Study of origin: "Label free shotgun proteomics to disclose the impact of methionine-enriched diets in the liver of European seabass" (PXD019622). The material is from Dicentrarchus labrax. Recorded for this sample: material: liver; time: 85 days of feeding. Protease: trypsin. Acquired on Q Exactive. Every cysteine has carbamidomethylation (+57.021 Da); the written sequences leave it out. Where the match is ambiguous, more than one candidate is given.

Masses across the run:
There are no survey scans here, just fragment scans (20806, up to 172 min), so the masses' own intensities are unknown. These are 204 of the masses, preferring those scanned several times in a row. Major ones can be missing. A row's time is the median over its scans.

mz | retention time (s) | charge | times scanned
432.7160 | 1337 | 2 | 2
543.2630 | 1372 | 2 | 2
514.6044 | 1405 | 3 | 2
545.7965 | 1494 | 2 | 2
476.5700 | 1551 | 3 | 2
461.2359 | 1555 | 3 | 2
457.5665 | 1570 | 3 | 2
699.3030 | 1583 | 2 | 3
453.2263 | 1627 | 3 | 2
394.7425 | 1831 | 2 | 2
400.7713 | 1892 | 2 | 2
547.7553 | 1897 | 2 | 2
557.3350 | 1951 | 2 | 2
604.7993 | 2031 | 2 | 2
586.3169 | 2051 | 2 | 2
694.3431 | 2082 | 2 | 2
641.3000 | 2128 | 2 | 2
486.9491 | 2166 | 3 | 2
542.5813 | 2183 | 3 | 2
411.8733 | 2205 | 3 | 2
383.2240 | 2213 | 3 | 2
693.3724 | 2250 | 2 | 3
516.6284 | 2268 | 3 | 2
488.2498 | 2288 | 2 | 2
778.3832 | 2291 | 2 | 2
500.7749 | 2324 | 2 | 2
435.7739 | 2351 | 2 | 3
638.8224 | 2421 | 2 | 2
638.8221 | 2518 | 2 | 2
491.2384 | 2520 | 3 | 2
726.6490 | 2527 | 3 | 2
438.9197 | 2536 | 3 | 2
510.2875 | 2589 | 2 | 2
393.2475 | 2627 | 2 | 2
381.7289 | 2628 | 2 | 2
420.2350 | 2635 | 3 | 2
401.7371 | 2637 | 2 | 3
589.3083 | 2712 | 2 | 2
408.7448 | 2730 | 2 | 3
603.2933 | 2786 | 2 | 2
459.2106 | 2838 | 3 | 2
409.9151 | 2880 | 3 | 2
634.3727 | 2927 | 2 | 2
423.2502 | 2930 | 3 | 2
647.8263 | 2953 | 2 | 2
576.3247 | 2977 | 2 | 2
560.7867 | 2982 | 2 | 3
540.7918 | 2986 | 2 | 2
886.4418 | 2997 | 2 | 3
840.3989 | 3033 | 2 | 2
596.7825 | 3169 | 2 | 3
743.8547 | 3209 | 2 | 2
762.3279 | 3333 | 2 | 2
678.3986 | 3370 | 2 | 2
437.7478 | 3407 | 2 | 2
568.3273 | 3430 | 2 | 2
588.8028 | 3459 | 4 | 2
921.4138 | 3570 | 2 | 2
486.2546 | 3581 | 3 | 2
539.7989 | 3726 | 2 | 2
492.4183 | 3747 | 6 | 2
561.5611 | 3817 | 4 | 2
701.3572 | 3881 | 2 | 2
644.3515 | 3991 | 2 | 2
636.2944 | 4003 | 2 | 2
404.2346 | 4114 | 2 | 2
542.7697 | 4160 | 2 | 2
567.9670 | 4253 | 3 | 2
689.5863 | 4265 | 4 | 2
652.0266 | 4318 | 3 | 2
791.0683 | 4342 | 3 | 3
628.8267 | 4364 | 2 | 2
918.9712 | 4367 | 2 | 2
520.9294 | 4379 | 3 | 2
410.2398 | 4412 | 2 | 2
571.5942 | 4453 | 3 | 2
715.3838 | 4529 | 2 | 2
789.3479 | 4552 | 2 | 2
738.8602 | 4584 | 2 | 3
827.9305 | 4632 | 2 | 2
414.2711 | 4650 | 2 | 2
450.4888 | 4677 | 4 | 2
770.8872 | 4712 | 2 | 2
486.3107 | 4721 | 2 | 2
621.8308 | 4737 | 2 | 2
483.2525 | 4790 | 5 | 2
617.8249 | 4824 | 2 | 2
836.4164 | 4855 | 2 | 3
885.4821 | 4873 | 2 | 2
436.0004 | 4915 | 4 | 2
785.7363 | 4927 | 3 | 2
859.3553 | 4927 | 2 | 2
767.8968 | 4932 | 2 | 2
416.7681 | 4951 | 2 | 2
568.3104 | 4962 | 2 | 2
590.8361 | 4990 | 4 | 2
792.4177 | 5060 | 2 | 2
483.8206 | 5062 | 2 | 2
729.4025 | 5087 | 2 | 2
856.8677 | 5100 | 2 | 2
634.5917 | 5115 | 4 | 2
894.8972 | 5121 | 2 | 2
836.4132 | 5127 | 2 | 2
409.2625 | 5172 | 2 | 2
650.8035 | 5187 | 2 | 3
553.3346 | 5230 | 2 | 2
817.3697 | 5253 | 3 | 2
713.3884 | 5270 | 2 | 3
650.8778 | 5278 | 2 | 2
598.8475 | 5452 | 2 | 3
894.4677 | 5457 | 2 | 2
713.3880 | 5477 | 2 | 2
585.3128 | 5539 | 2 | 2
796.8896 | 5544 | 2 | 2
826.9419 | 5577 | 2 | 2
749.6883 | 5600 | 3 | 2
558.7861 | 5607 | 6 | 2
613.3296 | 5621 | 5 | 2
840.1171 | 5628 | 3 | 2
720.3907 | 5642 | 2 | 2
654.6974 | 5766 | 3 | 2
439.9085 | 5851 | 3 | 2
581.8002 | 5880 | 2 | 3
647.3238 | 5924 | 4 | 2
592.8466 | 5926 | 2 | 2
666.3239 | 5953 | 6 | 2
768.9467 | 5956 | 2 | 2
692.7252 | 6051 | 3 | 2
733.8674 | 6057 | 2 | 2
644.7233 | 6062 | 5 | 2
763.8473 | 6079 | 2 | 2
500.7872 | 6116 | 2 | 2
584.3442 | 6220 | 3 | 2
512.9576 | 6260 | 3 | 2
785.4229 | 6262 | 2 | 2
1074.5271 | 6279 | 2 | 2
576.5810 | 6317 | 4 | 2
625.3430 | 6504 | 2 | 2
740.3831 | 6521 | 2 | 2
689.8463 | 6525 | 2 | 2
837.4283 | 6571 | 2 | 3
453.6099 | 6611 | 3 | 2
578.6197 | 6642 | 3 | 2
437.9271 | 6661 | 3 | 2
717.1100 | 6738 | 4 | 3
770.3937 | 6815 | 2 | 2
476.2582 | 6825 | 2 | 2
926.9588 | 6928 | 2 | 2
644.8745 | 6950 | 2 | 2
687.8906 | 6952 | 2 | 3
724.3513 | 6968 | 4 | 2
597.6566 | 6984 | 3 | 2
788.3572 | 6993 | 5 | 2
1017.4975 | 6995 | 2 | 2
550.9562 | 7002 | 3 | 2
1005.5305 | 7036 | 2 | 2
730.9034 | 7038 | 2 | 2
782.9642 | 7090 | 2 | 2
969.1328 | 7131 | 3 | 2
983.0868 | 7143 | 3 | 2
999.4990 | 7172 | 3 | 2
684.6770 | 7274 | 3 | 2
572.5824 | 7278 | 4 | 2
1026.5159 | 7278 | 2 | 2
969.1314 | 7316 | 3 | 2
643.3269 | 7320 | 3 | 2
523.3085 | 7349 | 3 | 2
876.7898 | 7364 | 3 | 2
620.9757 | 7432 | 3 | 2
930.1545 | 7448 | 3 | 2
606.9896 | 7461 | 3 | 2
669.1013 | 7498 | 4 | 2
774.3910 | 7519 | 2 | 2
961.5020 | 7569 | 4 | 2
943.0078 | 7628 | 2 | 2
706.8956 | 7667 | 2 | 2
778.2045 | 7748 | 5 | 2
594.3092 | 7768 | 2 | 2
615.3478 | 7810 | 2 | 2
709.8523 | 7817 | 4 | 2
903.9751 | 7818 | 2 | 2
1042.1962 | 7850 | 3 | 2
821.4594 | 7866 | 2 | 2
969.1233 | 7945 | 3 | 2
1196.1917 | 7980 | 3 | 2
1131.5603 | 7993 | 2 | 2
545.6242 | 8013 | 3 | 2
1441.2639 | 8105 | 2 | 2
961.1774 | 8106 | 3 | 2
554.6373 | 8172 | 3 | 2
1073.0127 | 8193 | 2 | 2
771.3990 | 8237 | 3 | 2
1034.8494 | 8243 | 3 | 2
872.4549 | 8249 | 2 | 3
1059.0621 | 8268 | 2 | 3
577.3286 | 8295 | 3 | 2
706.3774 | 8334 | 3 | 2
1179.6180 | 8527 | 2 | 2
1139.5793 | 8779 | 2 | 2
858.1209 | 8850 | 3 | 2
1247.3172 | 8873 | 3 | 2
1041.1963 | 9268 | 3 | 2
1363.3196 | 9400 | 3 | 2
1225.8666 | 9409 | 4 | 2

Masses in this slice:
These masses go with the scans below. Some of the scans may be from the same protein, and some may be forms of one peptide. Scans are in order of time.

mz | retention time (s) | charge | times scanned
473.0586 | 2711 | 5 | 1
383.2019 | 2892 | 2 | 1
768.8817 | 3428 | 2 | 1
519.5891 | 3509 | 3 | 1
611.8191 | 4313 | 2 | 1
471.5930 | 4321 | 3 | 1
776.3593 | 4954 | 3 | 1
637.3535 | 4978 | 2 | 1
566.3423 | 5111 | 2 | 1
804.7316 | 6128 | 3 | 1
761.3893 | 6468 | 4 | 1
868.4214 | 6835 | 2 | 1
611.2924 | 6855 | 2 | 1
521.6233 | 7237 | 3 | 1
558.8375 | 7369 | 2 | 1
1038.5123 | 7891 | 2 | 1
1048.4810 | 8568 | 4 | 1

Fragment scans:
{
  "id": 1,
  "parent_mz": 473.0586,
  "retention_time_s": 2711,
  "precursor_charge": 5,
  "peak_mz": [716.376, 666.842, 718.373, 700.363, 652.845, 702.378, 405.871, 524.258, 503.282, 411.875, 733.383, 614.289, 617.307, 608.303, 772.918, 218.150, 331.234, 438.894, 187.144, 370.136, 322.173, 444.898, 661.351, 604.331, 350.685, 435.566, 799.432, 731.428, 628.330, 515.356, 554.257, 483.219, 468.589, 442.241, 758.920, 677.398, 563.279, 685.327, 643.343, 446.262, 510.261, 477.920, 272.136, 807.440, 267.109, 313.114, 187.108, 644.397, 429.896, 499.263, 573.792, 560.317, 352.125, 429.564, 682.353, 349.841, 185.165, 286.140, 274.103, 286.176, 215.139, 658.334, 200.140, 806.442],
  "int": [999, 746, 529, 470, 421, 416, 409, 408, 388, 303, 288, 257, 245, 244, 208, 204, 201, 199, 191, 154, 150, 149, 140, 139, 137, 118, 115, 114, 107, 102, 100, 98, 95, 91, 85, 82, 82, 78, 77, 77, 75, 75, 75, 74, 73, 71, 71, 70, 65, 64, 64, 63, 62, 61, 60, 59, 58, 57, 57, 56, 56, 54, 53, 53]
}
Peak assignments:
| m/z | ion |
|---|---|
| 218.150 | y2 |
| 331.234 | y3 |
| 446.262 | y4 |
| 503.282 | y5 |
| 604.331 | y6 |
| 661.351 | y7 |
| 718.373 | y8 |
| 272.136 | b2 |
| 524.258 | b9²⁺ |
| 349.841 | b9³⁺ |
| 573.792 | b10²⁺ |
| 617.307 | b11²⁺ |
| 411.875 | b11³⁺ |
| 666.842 | b12²⁺ |
| 444.898 | b12³⁺ |
| 716.376 | b13²⁺ |
| 477.920 | b13³⁺ |
| 772.918 | b14²⁺ |
| 200.140 | y2-H2O |
| 643.343 | y7-H2O |
| 322.173 | y7-H2O²⁺ |
| 700.363 | y8-H2O |
| 350.685 | y8-H2O²⁺ |
| 799.432 | y9-H2O |
| 608.303 | b11-H2O²⁺ |
| 658.334 | b12-NH3²⁺ |
| 187.108 | int. VS |
| 274.103 | int. TGD |
| 286.140 | int. GDL |
| 286.176 | int. VSV |
Peptide matches:
  RDEAQRPGHVSVVIVGGTGDLAK - 99%

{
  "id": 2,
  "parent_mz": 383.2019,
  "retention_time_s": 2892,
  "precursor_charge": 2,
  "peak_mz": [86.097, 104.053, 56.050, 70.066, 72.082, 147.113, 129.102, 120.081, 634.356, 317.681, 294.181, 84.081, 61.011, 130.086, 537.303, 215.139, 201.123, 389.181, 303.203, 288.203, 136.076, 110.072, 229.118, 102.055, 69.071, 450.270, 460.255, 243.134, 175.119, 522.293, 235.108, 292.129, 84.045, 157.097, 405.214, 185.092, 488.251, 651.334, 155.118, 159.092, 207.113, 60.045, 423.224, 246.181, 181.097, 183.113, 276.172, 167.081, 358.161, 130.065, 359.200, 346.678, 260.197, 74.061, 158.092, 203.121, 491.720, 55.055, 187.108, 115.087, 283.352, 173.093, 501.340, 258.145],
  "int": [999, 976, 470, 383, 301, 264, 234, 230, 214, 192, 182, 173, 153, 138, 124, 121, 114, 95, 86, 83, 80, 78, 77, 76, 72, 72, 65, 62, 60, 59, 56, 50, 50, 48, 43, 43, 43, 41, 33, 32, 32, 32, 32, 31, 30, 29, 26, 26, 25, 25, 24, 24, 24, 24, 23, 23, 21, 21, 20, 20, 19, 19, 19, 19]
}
Peak assignments:
| m/z | ion |
|---|---|
| 147.113 | y1 |
| 246.181 | y2 |
| 303.203 | y3 |
| 450.270 | y4 |
| 537.303 | y5 |
| 634.356 | y6 |
| 317.681 | y6²⁺ |
| 129.102 | y1-H2O |
| 130.086 | y1-NH3 |
| 157.097 | int. GV |
| 167.081 | int. PS-H2O |
| 185.092 | int. PS |
| 207.113 | int. SF-CO |
| 235.108 | int. SF |
| 292.129 | int. SFG |
| 389.181 | int. PSFG |
| 488.251 | int. PSFGV |
| 60.045 | Imm-S |
| 70.066 | Imm-P |
| 72.082 | Imm-V |
| 84.081 | Imm-K-NH3 |
| 104.053 | Imm-M |
| 120.081 | Imm-F |
Peptide matches:
  MPSFGVK - 99%

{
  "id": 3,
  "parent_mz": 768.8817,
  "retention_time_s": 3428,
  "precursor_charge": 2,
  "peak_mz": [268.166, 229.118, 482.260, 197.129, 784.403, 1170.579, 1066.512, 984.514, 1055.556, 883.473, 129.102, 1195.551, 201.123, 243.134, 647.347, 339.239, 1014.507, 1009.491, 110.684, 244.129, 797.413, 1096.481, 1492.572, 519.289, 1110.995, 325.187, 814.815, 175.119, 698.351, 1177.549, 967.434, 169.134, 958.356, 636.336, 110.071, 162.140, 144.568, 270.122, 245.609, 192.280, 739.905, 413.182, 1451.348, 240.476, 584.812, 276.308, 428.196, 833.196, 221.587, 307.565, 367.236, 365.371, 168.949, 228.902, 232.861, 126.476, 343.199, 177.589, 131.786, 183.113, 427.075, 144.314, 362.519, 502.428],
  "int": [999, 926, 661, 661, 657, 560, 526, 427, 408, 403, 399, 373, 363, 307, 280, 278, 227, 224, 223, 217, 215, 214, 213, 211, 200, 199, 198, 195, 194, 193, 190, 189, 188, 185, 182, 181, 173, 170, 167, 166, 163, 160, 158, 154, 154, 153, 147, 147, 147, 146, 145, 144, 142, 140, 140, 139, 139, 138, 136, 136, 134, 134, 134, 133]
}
Peak assignments:
| m/z | ion |
|---|---|
| 698.351 | y6 |
| 797.413 | y7 |
| 1009.491 | y9 |
| 1066.512 | y10 |
| 1195.551 | y11 |
| 229.118 | b2 |
| 129.102 | y1-H2O |
| 1177.549 | y11-H2O |
| 201.123 | a2 |
| 110.071 | Imm-H |
Peptide matches:
  VEIEGPDVDIEGHK - 90%

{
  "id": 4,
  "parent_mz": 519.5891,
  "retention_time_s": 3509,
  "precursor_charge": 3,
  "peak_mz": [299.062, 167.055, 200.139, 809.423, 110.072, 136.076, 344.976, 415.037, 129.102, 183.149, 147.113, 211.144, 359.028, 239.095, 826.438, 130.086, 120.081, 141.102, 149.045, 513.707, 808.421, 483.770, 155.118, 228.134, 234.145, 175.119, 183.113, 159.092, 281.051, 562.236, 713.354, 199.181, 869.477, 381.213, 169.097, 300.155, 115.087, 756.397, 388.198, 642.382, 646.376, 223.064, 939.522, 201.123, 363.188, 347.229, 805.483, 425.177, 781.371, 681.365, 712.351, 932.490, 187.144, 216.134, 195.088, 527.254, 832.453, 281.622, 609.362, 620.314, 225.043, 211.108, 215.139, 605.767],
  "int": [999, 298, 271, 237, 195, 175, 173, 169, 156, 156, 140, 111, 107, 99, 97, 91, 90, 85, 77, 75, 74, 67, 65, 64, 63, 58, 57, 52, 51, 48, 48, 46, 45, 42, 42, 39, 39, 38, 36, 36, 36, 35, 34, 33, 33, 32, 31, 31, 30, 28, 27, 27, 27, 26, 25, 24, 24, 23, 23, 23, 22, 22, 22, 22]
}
Peak assignments:
| m/z | ion |
|---|---|
| 147.113 | y1 |
| 234.145 | y2 |
| 347.229 | y3 |
| 646.376 | y6 |
| 832.453 | y7 |
| 195.088 | b2 |
| 425.177 | b4 |
| 562.236 | b5 |
| 281.622 | b5²⁺ |
| 513.707 | b8²⁺ |
| 605.767 | b10²⁺ |
| 129.102 | y1-H2O |
| 130.086 | y1-NH3 |
| 216.134 | y2-H2O |
| 201.123 | y4-NH3²⁺ |
| 110.072 | Imm-H |
| 136.076 | Imm-Y |
| 159.092 | Imm-W |
Peptide matches:
  HGTEHYWDLALSK - 99%

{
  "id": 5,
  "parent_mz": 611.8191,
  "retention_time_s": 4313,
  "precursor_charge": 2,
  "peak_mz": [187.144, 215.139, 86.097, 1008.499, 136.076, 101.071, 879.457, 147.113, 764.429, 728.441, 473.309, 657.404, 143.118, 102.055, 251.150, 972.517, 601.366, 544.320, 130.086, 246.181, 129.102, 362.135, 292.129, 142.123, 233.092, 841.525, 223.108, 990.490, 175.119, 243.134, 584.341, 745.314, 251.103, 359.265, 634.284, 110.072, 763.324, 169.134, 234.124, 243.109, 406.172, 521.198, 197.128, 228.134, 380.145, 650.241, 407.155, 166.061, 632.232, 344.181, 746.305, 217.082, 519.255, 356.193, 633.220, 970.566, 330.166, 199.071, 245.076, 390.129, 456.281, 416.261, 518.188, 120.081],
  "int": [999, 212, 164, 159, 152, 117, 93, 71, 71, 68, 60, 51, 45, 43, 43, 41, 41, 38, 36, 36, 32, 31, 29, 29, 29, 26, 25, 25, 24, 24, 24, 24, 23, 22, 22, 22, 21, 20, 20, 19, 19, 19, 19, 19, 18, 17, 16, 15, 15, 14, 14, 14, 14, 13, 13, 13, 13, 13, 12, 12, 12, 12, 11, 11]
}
Peak assignments:
| m/z | ion |
|---|---|
| 147.113 | y1 |
| 246.181 | y2 |
| 359.265 | y3 |
| 473.309 | y4 |
| 601.366 | y5 |
| 764.429 | y6 |
| 879.457 | y7 |
| 1008.499 | y8 |
| 215.139 | b2 |
| 344.181 | b3 |
| 129.102 | y1-H2O |
| 130.086 | y1-NH3 |
| 456.281 | y4-NH3 |
| 584.341 | y5-NH3 |
| 990.490 | y8-H2O |
| 197.128 | b2-H2O |
| 187.144 | a2 |
| 217.082 | int. ED-CO |
| 228.134 | int. NL |
| 243.109 | int. QN |
| 243.134 | int. LE |
| 245.076 | int. ED |
| 292.129 | int. YQ |
| 356.193 | int. QNL |
| 406.172 | int. YQN |
| 407.155 | int. DYQ |
| 519.255 | int. YQNL |
| 521.198 | int. DYQN |
| 86.097 | Imm-L/I |
| 101.071 | Imm-Q |
| 102.055 | Imm-E |
| 136.076 | Imm-Y |
Peptide matches:
  TLEDYQNLVK - 99%
Likely also present: YSELAIQLQR (2+, m/z 610.84): y1 175.119, b2 251.103, b3 380.145, y3 416.261, y4 544.320, y5 657.404, y6 728.441, y7 841.525, y8 970.566

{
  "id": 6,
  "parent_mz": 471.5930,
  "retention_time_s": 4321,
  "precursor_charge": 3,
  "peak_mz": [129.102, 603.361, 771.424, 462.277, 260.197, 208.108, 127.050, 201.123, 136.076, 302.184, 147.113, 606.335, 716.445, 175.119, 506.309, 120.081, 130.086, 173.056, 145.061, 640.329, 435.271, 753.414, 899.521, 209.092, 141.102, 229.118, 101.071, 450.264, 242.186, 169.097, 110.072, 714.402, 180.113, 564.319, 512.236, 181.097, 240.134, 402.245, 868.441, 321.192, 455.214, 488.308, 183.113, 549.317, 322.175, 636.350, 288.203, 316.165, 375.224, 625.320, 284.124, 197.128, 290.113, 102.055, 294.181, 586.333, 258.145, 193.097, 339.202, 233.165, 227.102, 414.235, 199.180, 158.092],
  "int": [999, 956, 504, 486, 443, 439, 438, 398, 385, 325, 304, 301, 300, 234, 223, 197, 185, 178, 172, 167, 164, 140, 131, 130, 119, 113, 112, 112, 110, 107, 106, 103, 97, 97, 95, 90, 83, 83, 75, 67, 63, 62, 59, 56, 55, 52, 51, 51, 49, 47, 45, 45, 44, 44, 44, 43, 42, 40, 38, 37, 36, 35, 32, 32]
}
Peak assignments:
| m/z | ion |
|---|---|
| 147.113 | y1 |
| 260.197 | y2 |
| 375.224 | y3 |
| 488.308 | y4 |
| 714.402 | y6 |
| 771.424 | y7 |
| 899.521 | y8 |
| 450.264 | y8²⁺ |
| 564.319 | y10²⁺ |
| 173.056 | b2 |
| 129.102 | y1-H2O |
| 130.086 | y1-NH3 |
| 242.186 | y2-H2O |
| 753.414 | y7-H2O |
| 625.320 | b6-NH3 |
| 145.061 | a2 |
| 258.145 | a3 |
| 284.124 | int. GPE |
| 414.235 | int. DIKG |
| 455.214 | int. PELD |
| 102.055 | Imm-E |
Peptide matches:
  GDIDIKGPELDIK - 99%

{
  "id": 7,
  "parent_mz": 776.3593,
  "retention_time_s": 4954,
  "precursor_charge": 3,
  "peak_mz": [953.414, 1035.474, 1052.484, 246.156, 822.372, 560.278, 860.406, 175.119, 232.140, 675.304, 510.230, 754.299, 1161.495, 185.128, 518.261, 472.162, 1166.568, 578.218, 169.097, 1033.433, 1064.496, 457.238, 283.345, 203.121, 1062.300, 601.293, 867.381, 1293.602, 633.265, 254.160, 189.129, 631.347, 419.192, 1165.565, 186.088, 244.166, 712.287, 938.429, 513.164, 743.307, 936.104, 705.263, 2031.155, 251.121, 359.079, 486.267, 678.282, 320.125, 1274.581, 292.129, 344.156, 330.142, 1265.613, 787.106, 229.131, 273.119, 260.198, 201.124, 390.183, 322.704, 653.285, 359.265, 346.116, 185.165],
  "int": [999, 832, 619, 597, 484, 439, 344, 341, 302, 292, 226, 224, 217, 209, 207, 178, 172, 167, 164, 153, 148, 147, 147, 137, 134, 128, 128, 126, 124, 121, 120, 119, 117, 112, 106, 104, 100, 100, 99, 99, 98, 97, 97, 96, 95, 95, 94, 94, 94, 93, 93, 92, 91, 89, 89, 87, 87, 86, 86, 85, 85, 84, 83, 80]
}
Peak assignments:
| m/z | ion |
|---|---|
| 175.119 | y1 |
| 246.156 | y2 |
| 560.278 | y5 |
| 675.304 | y6 |
| 822.372 | y7 |
| 953.414 | y8 |
| 1052.484 | y9 |
| 1165.565 | y10 |
| 185.128 | b2 |
| 457.238 | b5 |
| 601.293 | b7 |
| 1033.433 | b11 |
| 1161.495 | b12 |
| 1274.581 | b13 |
| 229.131 | y2-NH3 |
| 344.156 | y3-NH3 |
| 244.166 | a3 |
| 186.088 | int. GQ |
| 273.119 | int. SGQ |
| 330.142 | int. SGQG |
| 346.116 | int. CGQ |
| 1166.568 | y10 isotope |
Peptide matches:
  IASGQGSSCGQQLVMFDAQDAR selected as M+1 - 99%

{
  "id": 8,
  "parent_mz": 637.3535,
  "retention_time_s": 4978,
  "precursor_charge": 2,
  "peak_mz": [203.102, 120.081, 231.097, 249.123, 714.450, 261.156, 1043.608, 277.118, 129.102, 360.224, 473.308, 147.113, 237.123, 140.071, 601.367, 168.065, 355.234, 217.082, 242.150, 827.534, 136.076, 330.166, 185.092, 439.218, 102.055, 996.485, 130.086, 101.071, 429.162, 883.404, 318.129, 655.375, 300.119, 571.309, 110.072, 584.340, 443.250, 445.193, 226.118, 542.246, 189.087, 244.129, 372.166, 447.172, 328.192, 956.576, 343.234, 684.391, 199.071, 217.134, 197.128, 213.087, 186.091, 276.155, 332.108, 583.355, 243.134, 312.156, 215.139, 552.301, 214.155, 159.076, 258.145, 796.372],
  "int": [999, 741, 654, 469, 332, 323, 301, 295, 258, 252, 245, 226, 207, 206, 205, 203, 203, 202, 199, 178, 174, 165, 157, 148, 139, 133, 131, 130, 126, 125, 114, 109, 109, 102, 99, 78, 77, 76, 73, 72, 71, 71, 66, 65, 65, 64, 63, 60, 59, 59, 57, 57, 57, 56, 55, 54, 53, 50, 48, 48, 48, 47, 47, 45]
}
Peak assignments:
| m/z | ion |
|---|---|
| 147.113 | y1 |
| 261.156 | y2 |
| 360.224 | y3 |
| 473.308 | y4 |
| 601.367 | y5 |
| 714.450 | y6 |
| 827.534 | y7 |
| 956.576 | y8 |
| 1043.608 | y9 |
| 231.097 | b2 |
| 318.129 | b3 |
| 447.172 | b4 |
| 129.102 | y1-H2O |
| 130.086 | y1-NH3 |
| 244.129 | y2-NH3 |
| 584.340 | y5-NH3 |
| 213.087 | b2-H2O |
| 300.119 | b3-H2O |
| 429.162 | b4-H2O |
| 542.246 | b5-H2O |
| 203.102 | a2 |
| 189.087 | int. ES-CO |
| 199.071 | int. ES-H2O |
| 214.155 | int. LQ-CO |
| 215.139 | int. EL-CO |
| 217.082 | int. ES |
| 242.150 | int. LQ |
| 243.134 | int. EL |
| 312.156 | int. SEL-H2O |
| 330.166 | int. SEL |
| 355.234 | int. LLQ |
| 443.250 | int. SELL |
| 101.071 | Imm-Q |
| 102.055 | Imm-E |
Peptide matches:
  TESELLQIVNK - 99%

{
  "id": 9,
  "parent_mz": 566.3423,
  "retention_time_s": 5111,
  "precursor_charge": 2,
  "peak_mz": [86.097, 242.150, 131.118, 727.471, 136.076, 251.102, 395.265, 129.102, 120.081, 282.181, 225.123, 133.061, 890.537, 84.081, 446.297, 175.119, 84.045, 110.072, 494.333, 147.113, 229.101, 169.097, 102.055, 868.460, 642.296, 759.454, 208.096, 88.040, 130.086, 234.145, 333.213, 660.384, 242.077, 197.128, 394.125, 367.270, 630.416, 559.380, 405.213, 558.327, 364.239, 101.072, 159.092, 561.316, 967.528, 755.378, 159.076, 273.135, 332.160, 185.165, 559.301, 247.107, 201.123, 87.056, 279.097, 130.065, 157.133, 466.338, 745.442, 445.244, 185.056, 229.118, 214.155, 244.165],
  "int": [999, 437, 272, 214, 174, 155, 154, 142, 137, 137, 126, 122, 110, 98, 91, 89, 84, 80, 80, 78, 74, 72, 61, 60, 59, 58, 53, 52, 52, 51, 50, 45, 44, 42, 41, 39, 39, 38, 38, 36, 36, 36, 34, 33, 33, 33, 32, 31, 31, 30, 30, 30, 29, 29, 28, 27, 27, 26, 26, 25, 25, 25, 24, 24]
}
Peak assignments:
| m/z | ion |
|---|---|
| 147.113 | y1 |
| 234.145 | y2 |
| 333.213 | y3 |
| 446.297 | y4 |
| 559.380 | y5 |
| 630.416 | y6 |
| 727.471 | y7 |
| 364.239 | y7²⁺ |
| 890.537 | y8 |
| 242.150 | b2 |
| 405.213 | b3 |
| 129.102 | y1-H2O |
| 130.086 | y1-NH3 |
| 225.123 | b2-NH3 |
| 214.155 | a2 |
| 169.097 | int. PA |
| 282.181 | int. PAI |
| 332.160 | int. YPA |
| 395.265 | int. PAIL |
| 445.244 | int. YPAI |
| 494.333 | int. PAILV |
| 84.045 | Imm-Q-NH3 |
| 84.081 | Imm-K-NH3 |
| 86.097 | Imm-L/I |
| 101.072 | Imm-Q |
| 136.076 | Imm-Y |
Peptide matches:
  LQYPAILVSK - 99%

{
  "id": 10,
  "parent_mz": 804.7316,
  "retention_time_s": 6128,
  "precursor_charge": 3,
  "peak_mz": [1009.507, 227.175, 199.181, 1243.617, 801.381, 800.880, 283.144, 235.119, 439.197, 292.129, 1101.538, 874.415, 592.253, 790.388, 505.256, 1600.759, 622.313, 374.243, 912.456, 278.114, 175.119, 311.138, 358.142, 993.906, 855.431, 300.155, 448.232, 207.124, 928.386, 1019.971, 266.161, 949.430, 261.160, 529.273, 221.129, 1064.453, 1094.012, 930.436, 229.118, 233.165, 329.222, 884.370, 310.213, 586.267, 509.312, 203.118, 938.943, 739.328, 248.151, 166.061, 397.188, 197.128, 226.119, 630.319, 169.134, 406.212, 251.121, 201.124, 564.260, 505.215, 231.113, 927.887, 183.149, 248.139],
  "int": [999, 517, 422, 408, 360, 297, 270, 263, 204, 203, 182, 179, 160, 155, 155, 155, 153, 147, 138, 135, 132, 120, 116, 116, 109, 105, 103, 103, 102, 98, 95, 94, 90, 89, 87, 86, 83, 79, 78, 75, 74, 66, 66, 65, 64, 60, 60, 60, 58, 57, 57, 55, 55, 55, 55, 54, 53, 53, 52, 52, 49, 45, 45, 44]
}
Peak assignments:
| m/z | ion |
|---|---|
| 175.119 | y1 |
| 529.273 | y4 |
| 630.319 | y5 |
| 855.431 | y7 |
| 912.456 | y8 |
| 1009.507 | y9 |
| 505.256 | y9²⁺ |
| 1243.617 | y11 |
| 622.313 | y11²⁺ |
| 1600.759 | y14 |
| 800.880 | y14²⁺ |
| 874.415 | y15²⁺ |
| 1019.971 | y17²⁺ |
| 227.175 | b2 |
| 374.243 | b3 |
| 199.181 | a2 |
| 207.124 | int. PH-CO |
| 226.119 | int. PQ |
| 233.165 | int. LF-CO |
| 235.119 | int. PH |
| 261.160 | int. LF |
| 283.144 | int. FY-CO |
| 292.129 | int. YQ |
| 311.138 | int. FY |
| 358.142 | int. PME |
| 439.197 | int. FYQ |
| 505.215 | int. FPME |
| 586.267 | int. FYQF |
| 592.253 | int. PMEPH |
| 801.381 | y14²⁺ isotope |
Peptide matches:
  ILFYQFPMEPHPGPQTPQER - 99%

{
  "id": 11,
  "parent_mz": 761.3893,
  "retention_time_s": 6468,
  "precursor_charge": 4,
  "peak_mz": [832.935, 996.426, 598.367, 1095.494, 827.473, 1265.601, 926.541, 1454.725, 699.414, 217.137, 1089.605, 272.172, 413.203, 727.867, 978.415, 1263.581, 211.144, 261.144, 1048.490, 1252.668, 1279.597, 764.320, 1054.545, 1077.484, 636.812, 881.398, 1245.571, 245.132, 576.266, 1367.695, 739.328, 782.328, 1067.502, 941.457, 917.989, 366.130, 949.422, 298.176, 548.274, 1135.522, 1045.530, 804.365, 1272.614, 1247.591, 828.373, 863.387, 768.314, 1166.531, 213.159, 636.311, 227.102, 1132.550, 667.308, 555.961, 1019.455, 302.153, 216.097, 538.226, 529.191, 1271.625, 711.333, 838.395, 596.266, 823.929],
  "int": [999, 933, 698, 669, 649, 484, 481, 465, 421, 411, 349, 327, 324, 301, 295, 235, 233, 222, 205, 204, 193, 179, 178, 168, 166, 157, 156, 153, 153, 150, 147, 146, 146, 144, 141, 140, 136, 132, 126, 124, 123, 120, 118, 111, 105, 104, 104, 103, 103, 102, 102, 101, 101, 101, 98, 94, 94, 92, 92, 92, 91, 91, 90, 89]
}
Peak assignments:
| m/z | ion |
|---|---|
| 272.172 | y2 |
| 598.367 | y5 |
| 699.414 | y6 |
| 827.473 | y7 |
| 926.541 | y8 |
| 1089.605 | y9 |
| 1252.668 | y10 |
| 1367.695 | y11 |
| 1454.725 | y12 |
| 727.867 | y12²⁺ |
| 832.935 | y14²⁺ |
| 917.989 | y16²⁺ |
| 596.266 | b5 |
| 667.308 | b6 |
| 782.328 | b7 |
| 881.398 | b8 |
| 996.426 | b9 |
| 1095.494 | b10 |
| 1265.601 | b12 |
| 1271.625 | b23²⁺ |
| 823.929 | y14-H2O²⁺ |
| 764.320 | b7-H2O |
| 863.387 | b8-H2O |
| 978.415 | b9-H2O |
| 1077.484 | b10-H2O |
| 1247.591 | b12-H2O |
| 1067.502 | a10 |
| 211.144 | int. LP |
| 213.159 | int. VL |
| 298.176 | int. PIS |
| 366.130 | int. SDY |
| 413.203 | int. PISD |
| 529.191 | int. SDYY |
| 576.266 | int. PISDY |
| 739.328 | int. PISDYY |
Peptide matches:
  EVTEHADVDVLGLPISDYYVQTPTKPR - 99%

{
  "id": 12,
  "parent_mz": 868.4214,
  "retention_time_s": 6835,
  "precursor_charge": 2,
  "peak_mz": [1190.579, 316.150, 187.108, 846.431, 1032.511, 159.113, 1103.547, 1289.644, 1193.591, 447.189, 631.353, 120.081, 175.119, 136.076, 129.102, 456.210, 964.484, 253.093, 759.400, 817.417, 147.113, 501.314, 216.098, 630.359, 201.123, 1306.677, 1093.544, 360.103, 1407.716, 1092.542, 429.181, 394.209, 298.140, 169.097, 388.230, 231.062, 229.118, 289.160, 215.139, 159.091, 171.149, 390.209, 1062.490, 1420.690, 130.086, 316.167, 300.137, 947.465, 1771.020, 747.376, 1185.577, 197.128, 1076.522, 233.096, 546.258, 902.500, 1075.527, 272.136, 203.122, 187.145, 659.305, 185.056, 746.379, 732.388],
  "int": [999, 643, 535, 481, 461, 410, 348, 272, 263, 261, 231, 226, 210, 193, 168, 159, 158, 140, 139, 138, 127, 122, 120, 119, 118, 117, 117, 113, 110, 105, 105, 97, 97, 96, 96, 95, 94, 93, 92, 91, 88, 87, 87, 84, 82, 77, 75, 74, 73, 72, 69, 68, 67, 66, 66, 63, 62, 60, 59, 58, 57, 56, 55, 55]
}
Peak assignments:
| m/z | ion |
|---|---|
| 175.119 | y1 |
| 289.160 | y2 |
| 388.230 | y3 |
| 501.314 | y4 |
| 630.359 | y5 |
| 759.400 | y6 |
| 846.431 | y7 |
| 1032.511 | y8 |
| 1103.547 | y9 |
| 1190.579 | y10 |
| 1289.644 | y11 |
| 1420.690 | y12 |
| 187.108 | b2 |
| 316.150 | b3 |
| 447.189 | b4 |
| 546.258 | b5 |
| 272.136 | y2-NH3 |
| 169.097 | b2-H2O |
| 298.140 | b3-H2O |
| 429.181 | b4-H2O |
| 159.113 | a2 |
| 201.123 | int. VE-CO |
| 229.118 | int. VE |
| 159.091 | Imm-W |
Peptide matches:
  SVEMVSAWSEELVNR - 99%

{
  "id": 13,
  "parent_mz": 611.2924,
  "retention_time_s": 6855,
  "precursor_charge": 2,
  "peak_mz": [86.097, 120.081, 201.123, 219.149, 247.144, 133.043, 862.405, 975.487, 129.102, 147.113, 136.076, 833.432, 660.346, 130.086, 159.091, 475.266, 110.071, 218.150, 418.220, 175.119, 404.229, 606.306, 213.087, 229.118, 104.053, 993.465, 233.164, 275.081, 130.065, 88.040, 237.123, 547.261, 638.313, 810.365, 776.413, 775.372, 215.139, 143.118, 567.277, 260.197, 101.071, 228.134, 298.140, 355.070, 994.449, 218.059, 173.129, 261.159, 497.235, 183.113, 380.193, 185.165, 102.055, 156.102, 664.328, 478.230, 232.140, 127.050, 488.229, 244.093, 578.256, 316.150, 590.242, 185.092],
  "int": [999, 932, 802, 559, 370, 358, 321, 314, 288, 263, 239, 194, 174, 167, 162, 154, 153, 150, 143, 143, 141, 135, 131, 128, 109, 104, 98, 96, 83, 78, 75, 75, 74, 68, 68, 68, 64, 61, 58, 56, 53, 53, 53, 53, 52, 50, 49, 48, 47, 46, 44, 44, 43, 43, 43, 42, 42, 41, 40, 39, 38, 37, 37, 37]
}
Peak assignments:
| m/z | ion |
|---|---|
| 147.113 | y1 |
| 218.150 | y2 |
| 404.229 | y3 |
| 475.266 | y4 |
| 606.306 | y5 |
| 776.413 | y7 |
| 833.432 | y8 |
| 993.465 | y9 |
| 497.235 | y9²⁺ |
| 229.118 | b2 |
| 129.102 | y1-H2O |
| 130.086 | y1-NH3 |
| 380.193 | y7-NH3²⁺ |
| 88.040 | a1 |
| 201.123 | a2 |
| 228.134 | int. GGL |
| 275.081 | int. CGG |
| 86.097 | Imm-L/I |
| 104.053 | Imm-M |
| 133.043 | Imm-C(cam) |
| 159.091 | Imm-W |
Peptide matches:
  DICGGLMAWAK - 99%

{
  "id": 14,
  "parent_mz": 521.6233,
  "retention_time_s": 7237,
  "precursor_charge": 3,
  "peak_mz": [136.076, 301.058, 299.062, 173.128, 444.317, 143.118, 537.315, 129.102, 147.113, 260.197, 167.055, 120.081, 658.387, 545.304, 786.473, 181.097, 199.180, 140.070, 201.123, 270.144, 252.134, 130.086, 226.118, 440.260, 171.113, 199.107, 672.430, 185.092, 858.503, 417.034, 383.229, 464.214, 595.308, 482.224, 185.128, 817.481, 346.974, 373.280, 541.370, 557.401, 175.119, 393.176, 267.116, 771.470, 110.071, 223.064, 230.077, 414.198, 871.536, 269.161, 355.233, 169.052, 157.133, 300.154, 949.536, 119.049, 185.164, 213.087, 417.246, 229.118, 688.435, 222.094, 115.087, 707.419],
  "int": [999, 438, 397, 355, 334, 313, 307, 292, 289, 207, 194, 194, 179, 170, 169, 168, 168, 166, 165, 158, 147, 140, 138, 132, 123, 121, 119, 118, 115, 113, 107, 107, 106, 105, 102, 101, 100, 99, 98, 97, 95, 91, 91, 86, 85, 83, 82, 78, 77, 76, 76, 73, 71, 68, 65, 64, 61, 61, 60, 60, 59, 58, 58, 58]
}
Peak assignments:
| m/z | ion |
|---|---|
| 175.119 | y1 |
| 417.246 | y3 |
| 545.304 | y4 |
| 658.387 | y5 |
| 771.470 | y6 |
| 858.503 | y7 |
| 201.123 | b2 |
| 595.308 | y10-NH3²⁺ |
| 173.128 | a2 |
| 120.081 | Imm-F |
Peptide matches:
  SIGVSNFSILQLER - 98%
Likely also present: ETPTALYNDIALLK (3+, m/z 521.29): y1 147.113, y2 260.197, y3 373.280, y4 444.317, y5 557.401, y6 672.430, y7 786.473, y8 949.536

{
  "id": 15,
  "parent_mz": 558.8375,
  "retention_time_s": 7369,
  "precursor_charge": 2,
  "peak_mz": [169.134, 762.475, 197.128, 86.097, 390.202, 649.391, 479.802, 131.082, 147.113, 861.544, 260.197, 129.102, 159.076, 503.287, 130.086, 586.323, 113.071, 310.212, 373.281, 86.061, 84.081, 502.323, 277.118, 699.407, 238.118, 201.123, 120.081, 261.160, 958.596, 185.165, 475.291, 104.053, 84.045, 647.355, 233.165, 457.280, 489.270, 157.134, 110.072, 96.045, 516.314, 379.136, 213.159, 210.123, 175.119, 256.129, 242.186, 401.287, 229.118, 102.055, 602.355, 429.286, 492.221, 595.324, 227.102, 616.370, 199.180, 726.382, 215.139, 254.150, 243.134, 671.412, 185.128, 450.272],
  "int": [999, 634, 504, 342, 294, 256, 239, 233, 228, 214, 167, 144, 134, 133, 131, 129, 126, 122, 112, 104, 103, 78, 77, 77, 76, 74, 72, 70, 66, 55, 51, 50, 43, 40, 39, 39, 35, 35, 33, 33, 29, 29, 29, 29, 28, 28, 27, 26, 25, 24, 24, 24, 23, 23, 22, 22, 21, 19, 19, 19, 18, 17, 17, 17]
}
Peak assignments:
| m/z | ion |
|---|---|
| 147.113 | y1 |
| 260.197 | y2 |
| 373.281 | y3 |
| 502.323 | y4 |
| 649.391 | y5 |
| 762.475 | y6 |
| 861.544 | y7 |
| 958.596 | y8 |
| 479.802 | y8²⁺ |
| 159.076 | b2 |
| 256.129 | b3 |
| 129.102 | y1-H2O |
| 130.086 | y1-NH3 |
| 242.186 | y2-H2O |
| 238.118 | b3-H2O |
| 450.272 | b5-H2O |
| 726.382 | b7-H2O |
| 131.082 | a2 |
| 169.134 | int. PV-CO |
| 185.165 | int. VL-CO |
| 197.128 | int. PV |
| 213.159 | int. VL |
| 215.139 | int. EI-CO |
| 233.165 | int. LF-CO |
| 243.134 | int. EI |
| 261.160 | int. LF |
| 277.118 | int. FE |
| 310.212 | int. PVL |
| 390.202 | int. LFE |
| 457.280 | int. PVLF |
| 489.270 | int. VLFE |
| 503.287 | int. LFEI |
| 586.323 | int. PVLFE |
| 699.407 | int. PVLFEI |
| 84.045 | Imm-E-H2O |
| 84.081 | Imm-K-NH3 |
| 86.097 | Imm-L/I |
| 102.055 | Imm-E |
| 120.081 | Imm-F |
Peptide matches:
  GTPVLFEILK - 99%

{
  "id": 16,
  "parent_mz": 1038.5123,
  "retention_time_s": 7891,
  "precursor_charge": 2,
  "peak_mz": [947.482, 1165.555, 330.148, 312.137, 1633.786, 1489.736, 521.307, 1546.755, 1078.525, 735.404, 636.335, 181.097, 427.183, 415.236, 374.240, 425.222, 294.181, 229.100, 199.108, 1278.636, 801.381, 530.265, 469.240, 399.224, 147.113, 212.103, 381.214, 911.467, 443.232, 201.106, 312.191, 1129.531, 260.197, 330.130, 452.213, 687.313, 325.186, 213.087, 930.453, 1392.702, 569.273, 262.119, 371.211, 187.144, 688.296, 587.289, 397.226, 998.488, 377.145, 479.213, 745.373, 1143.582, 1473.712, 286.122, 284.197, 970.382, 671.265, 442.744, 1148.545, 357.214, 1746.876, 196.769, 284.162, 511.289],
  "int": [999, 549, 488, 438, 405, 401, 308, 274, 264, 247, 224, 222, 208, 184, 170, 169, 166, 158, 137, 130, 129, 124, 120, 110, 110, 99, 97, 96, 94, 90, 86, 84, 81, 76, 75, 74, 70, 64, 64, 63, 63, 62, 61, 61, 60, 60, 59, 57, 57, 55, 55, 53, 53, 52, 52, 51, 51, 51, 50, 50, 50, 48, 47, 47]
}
Peak assignments:
| m/z | ion |
|---|---|
| 147.113 | y1 |
| 260.197 | y2 |
| 374.240 | y3 |
| 521.307 | y4 |
| 636.335 | y5 |
| 735.404 | y6 |
| 947.482 | y8 |
| 1078.525 | y9 |
| 1165.555 | y10 |
| 1278.636 | y11 |
| 1489.736 | y13 |
| 745.373 | y13²⁺ |
| 1546.755 | y14 |
| 1633.786 | y15 |
| 1746.876 | y16 |
| 229.100 | b2 |
| 330.148 | b3 |
| 443.232 | b4 |
| 530.265 | b5 |
| 587.289 | b6 |
| 911.467 | b9 |
| 998.488 | b10 |
| 1129.531 | b11 |
| 357.214 | y3-NH3 |
| 930.453 | y8-NH3 |
| 312.137 | b3-H2O |
| 425.222 | b4-H2O |
| 569.273 | b6-H2O |
| 201.106 | a2 |
| 415.236 | a4 |
| 181.097 | int. PT-H2O |
| 199.108 | int. PT |
| 212.103 | int. PN |
| 213.087 | int. PD |
| 262.119 | int. FN |
| 294.181 | int. PTI-H2O |
| 312.191 | int. PTI |
| 325.186 | int. PNI |
| 330.130 | int. DVD |
| 377.145 | int. DFN |
| 399.224 | int. PTIS |
| 427.183 | int. PDVD |
| 688.296 | int. PDVDFN |
Peptide matches:
  MPTISGPNISMPDVDFNLK - 99%

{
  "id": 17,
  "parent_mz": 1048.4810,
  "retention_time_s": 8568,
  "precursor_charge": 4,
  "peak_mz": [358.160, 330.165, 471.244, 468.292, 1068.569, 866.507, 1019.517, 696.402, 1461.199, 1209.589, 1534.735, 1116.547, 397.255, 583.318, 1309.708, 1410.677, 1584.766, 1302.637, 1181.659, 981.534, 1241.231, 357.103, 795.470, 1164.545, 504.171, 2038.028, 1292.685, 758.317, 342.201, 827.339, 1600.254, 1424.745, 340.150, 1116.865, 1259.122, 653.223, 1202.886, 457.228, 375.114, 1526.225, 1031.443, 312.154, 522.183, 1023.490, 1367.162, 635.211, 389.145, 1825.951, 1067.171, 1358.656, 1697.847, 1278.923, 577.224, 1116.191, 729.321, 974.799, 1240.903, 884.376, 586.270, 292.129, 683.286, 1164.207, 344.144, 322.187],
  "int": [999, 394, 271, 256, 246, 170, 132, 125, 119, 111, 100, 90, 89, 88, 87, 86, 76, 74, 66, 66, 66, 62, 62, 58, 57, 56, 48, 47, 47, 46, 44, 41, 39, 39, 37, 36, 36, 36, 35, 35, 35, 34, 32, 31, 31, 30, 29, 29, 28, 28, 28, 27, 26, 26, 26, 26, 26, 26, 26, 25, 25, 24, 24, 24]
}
Peak assignments:
| m/z | ion |
|---|---|
| 397.255 | y3 |
| 468.292 | y4 |
| 583.318 | y5 |
| 696.402 | y6 |
| 795.470 | y7 |
| 866.507 | y8 |
| 981.534 | y9 |
| 1068.569 | y10 |
| 1181.659 | y11 |
| 1309.708 | y12 |
| 1424.745 | y13 |
| 1584.766 | y14 |
| 1697.847 | y15 |
| 1825.951 | y16 |
| 2038.028 | y18 |
| 1019.517 | y18²⁺ |
| 1116.547 | y20²⁺ |
| 1209.589 | y22²⁺ |
| 1259.122 | y23²⁺ |
| 1302.637 | y24²⁺ |
| 1367.162 | y25²⁺ |
| 1410.677 | y26²⁺ |
| 1461.199 | y27²⁺ |
| 1534.735 | y28²⁺ |
| 1023.490 | y28³⁺ |
| 1600.254 | y29²⁺ |
| 1067.171 | y29³⁺ |
| 1116.191 | y30³⁺ |
| 1164.207 | y32³⁺ |
| 1240.903 | y34³⁺ |
| 358.160 | b3 |
| 471.244 | b4 |
| 586.270 | b5 |
| 758.317 | b7 |
| 1292.685 | y12-NH3 |
| 1358.656 | y25-NH3²⁺ |
| 1526.225 | y28-NH3²⁺ |
| 340.150 | b3-H2O |
| 683.286 | b6-H2O |
| 827.339 | b8-H2O |
| 330.165 | a3 |
| 292.129 | int. GSF |
| 322.187 | int. AHL |
| 342.201 | int. DLL |
| 344.144 | int. LDD |
| 375.114 | int. DDGS |
| 457.228 | int. DLLD |
| 729.321 | int. PDKICD |
| 1164.545 | y32³⁺ isotope |
| 1241.231 | y34³⁺ isotope |
Peptide matches:
  (+42.01)-SDLLDDGSFMFTSESVGEGHPDKICDQISDAVLDAHLK - 99%

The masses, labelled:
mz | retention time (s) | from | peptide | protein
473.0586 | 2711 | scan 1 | RDEAQRPGHVSVVIVGGTGDLAK | h6pd
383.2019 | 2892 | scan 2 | MPSFGVK | PDZ domain-containing protein (A0A8P4KK15)
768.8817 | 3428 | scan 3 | VEIEGPDVDIEGHK | PDZ domain-containing protein (A0A8P4KK15)
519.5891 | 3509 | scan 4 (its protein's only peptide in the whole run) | HGTEHYWDLALSK | U4/U6 small nuclear ribonucleoprotein Prp3 (A0A8C4EN88) (rests on one peptide)
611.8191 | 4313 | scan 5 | TLEDYQNLVK | h6pd
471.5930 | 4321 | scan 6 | GDIDIKGPELDIK | PDZ domain-containing protein (A0A8P4KK15)
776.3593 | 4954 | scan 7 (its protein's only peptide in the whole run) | IASGQGSSCGQQLVMFDAQDAR selected as M+1 | MOCS3 (rests on one peptide)
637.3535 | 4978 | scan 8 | TESELLQIVNK | mat1a
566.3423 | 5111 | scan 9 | LQYPAILVSK | h6pd
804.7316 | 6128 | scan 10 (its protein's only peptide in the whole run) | ILFYQFPMEPHPGPQTPQER | tmem97 (rests on one peptide)
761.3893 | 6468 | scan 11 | EVTEHADVDVLGLPISDYYVQTPTKPR | h6pd
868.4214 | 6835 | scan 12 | SVEMVSAWSEELVNR | h6pd
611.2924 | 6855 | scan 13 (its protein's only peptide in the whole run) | DICGGLMAWAK | MOCS3 (rests on one peptide)
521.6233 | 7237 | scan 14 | SIGVSNFSILQLER | alcohol dehydrogenase (NADP(+)) (A0A8P4KMF4)
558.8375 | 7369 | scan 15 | GTPVLFEILK | h6pd
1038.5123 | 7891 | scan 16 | MPTISGPNISMPDVDFNLK | PDZ domain-containing protein (A0A8P4KK15)
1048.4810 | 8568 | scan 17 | (+42.01)-SDLLDDGSFMFTSESVGEGHPDKICDQISDAVLDAHLK | mat1a

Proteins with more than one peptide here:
- Scans 1, 5, 9, 11, 12 and 15: 6 peptides of GDH/6PGL endoplasmic bifunctional protein (h6pd, A0A8P4G5N0). These scans cover residues 22-44, 78-87, 118-127, 407-416, 430-456 and 552-566 of its 791 residues.
- Scans 2, 3, 6 and 16: 4 peptides of PDZ domain-containing protein (A0A8P4KK15). These scans cover residues 994-1000, 2728-2746, 3015-3028 and 4655-4667 of its 6551 residues.
- Scans 7 and 13: 2 peptides of Adenylyltransferase and sulfurtransferase MOCS3 (MOCS3, A0A8C4DKG5). These scans cover residues 205-226 and 388-398 of its 407 residues.
- Scans 8 and 17: 2 peptides of S-adenosylmethionine synthase (mat1a, A0A8C4D990). These scans cover residues 2-39 and 333-343 of its 387 residues.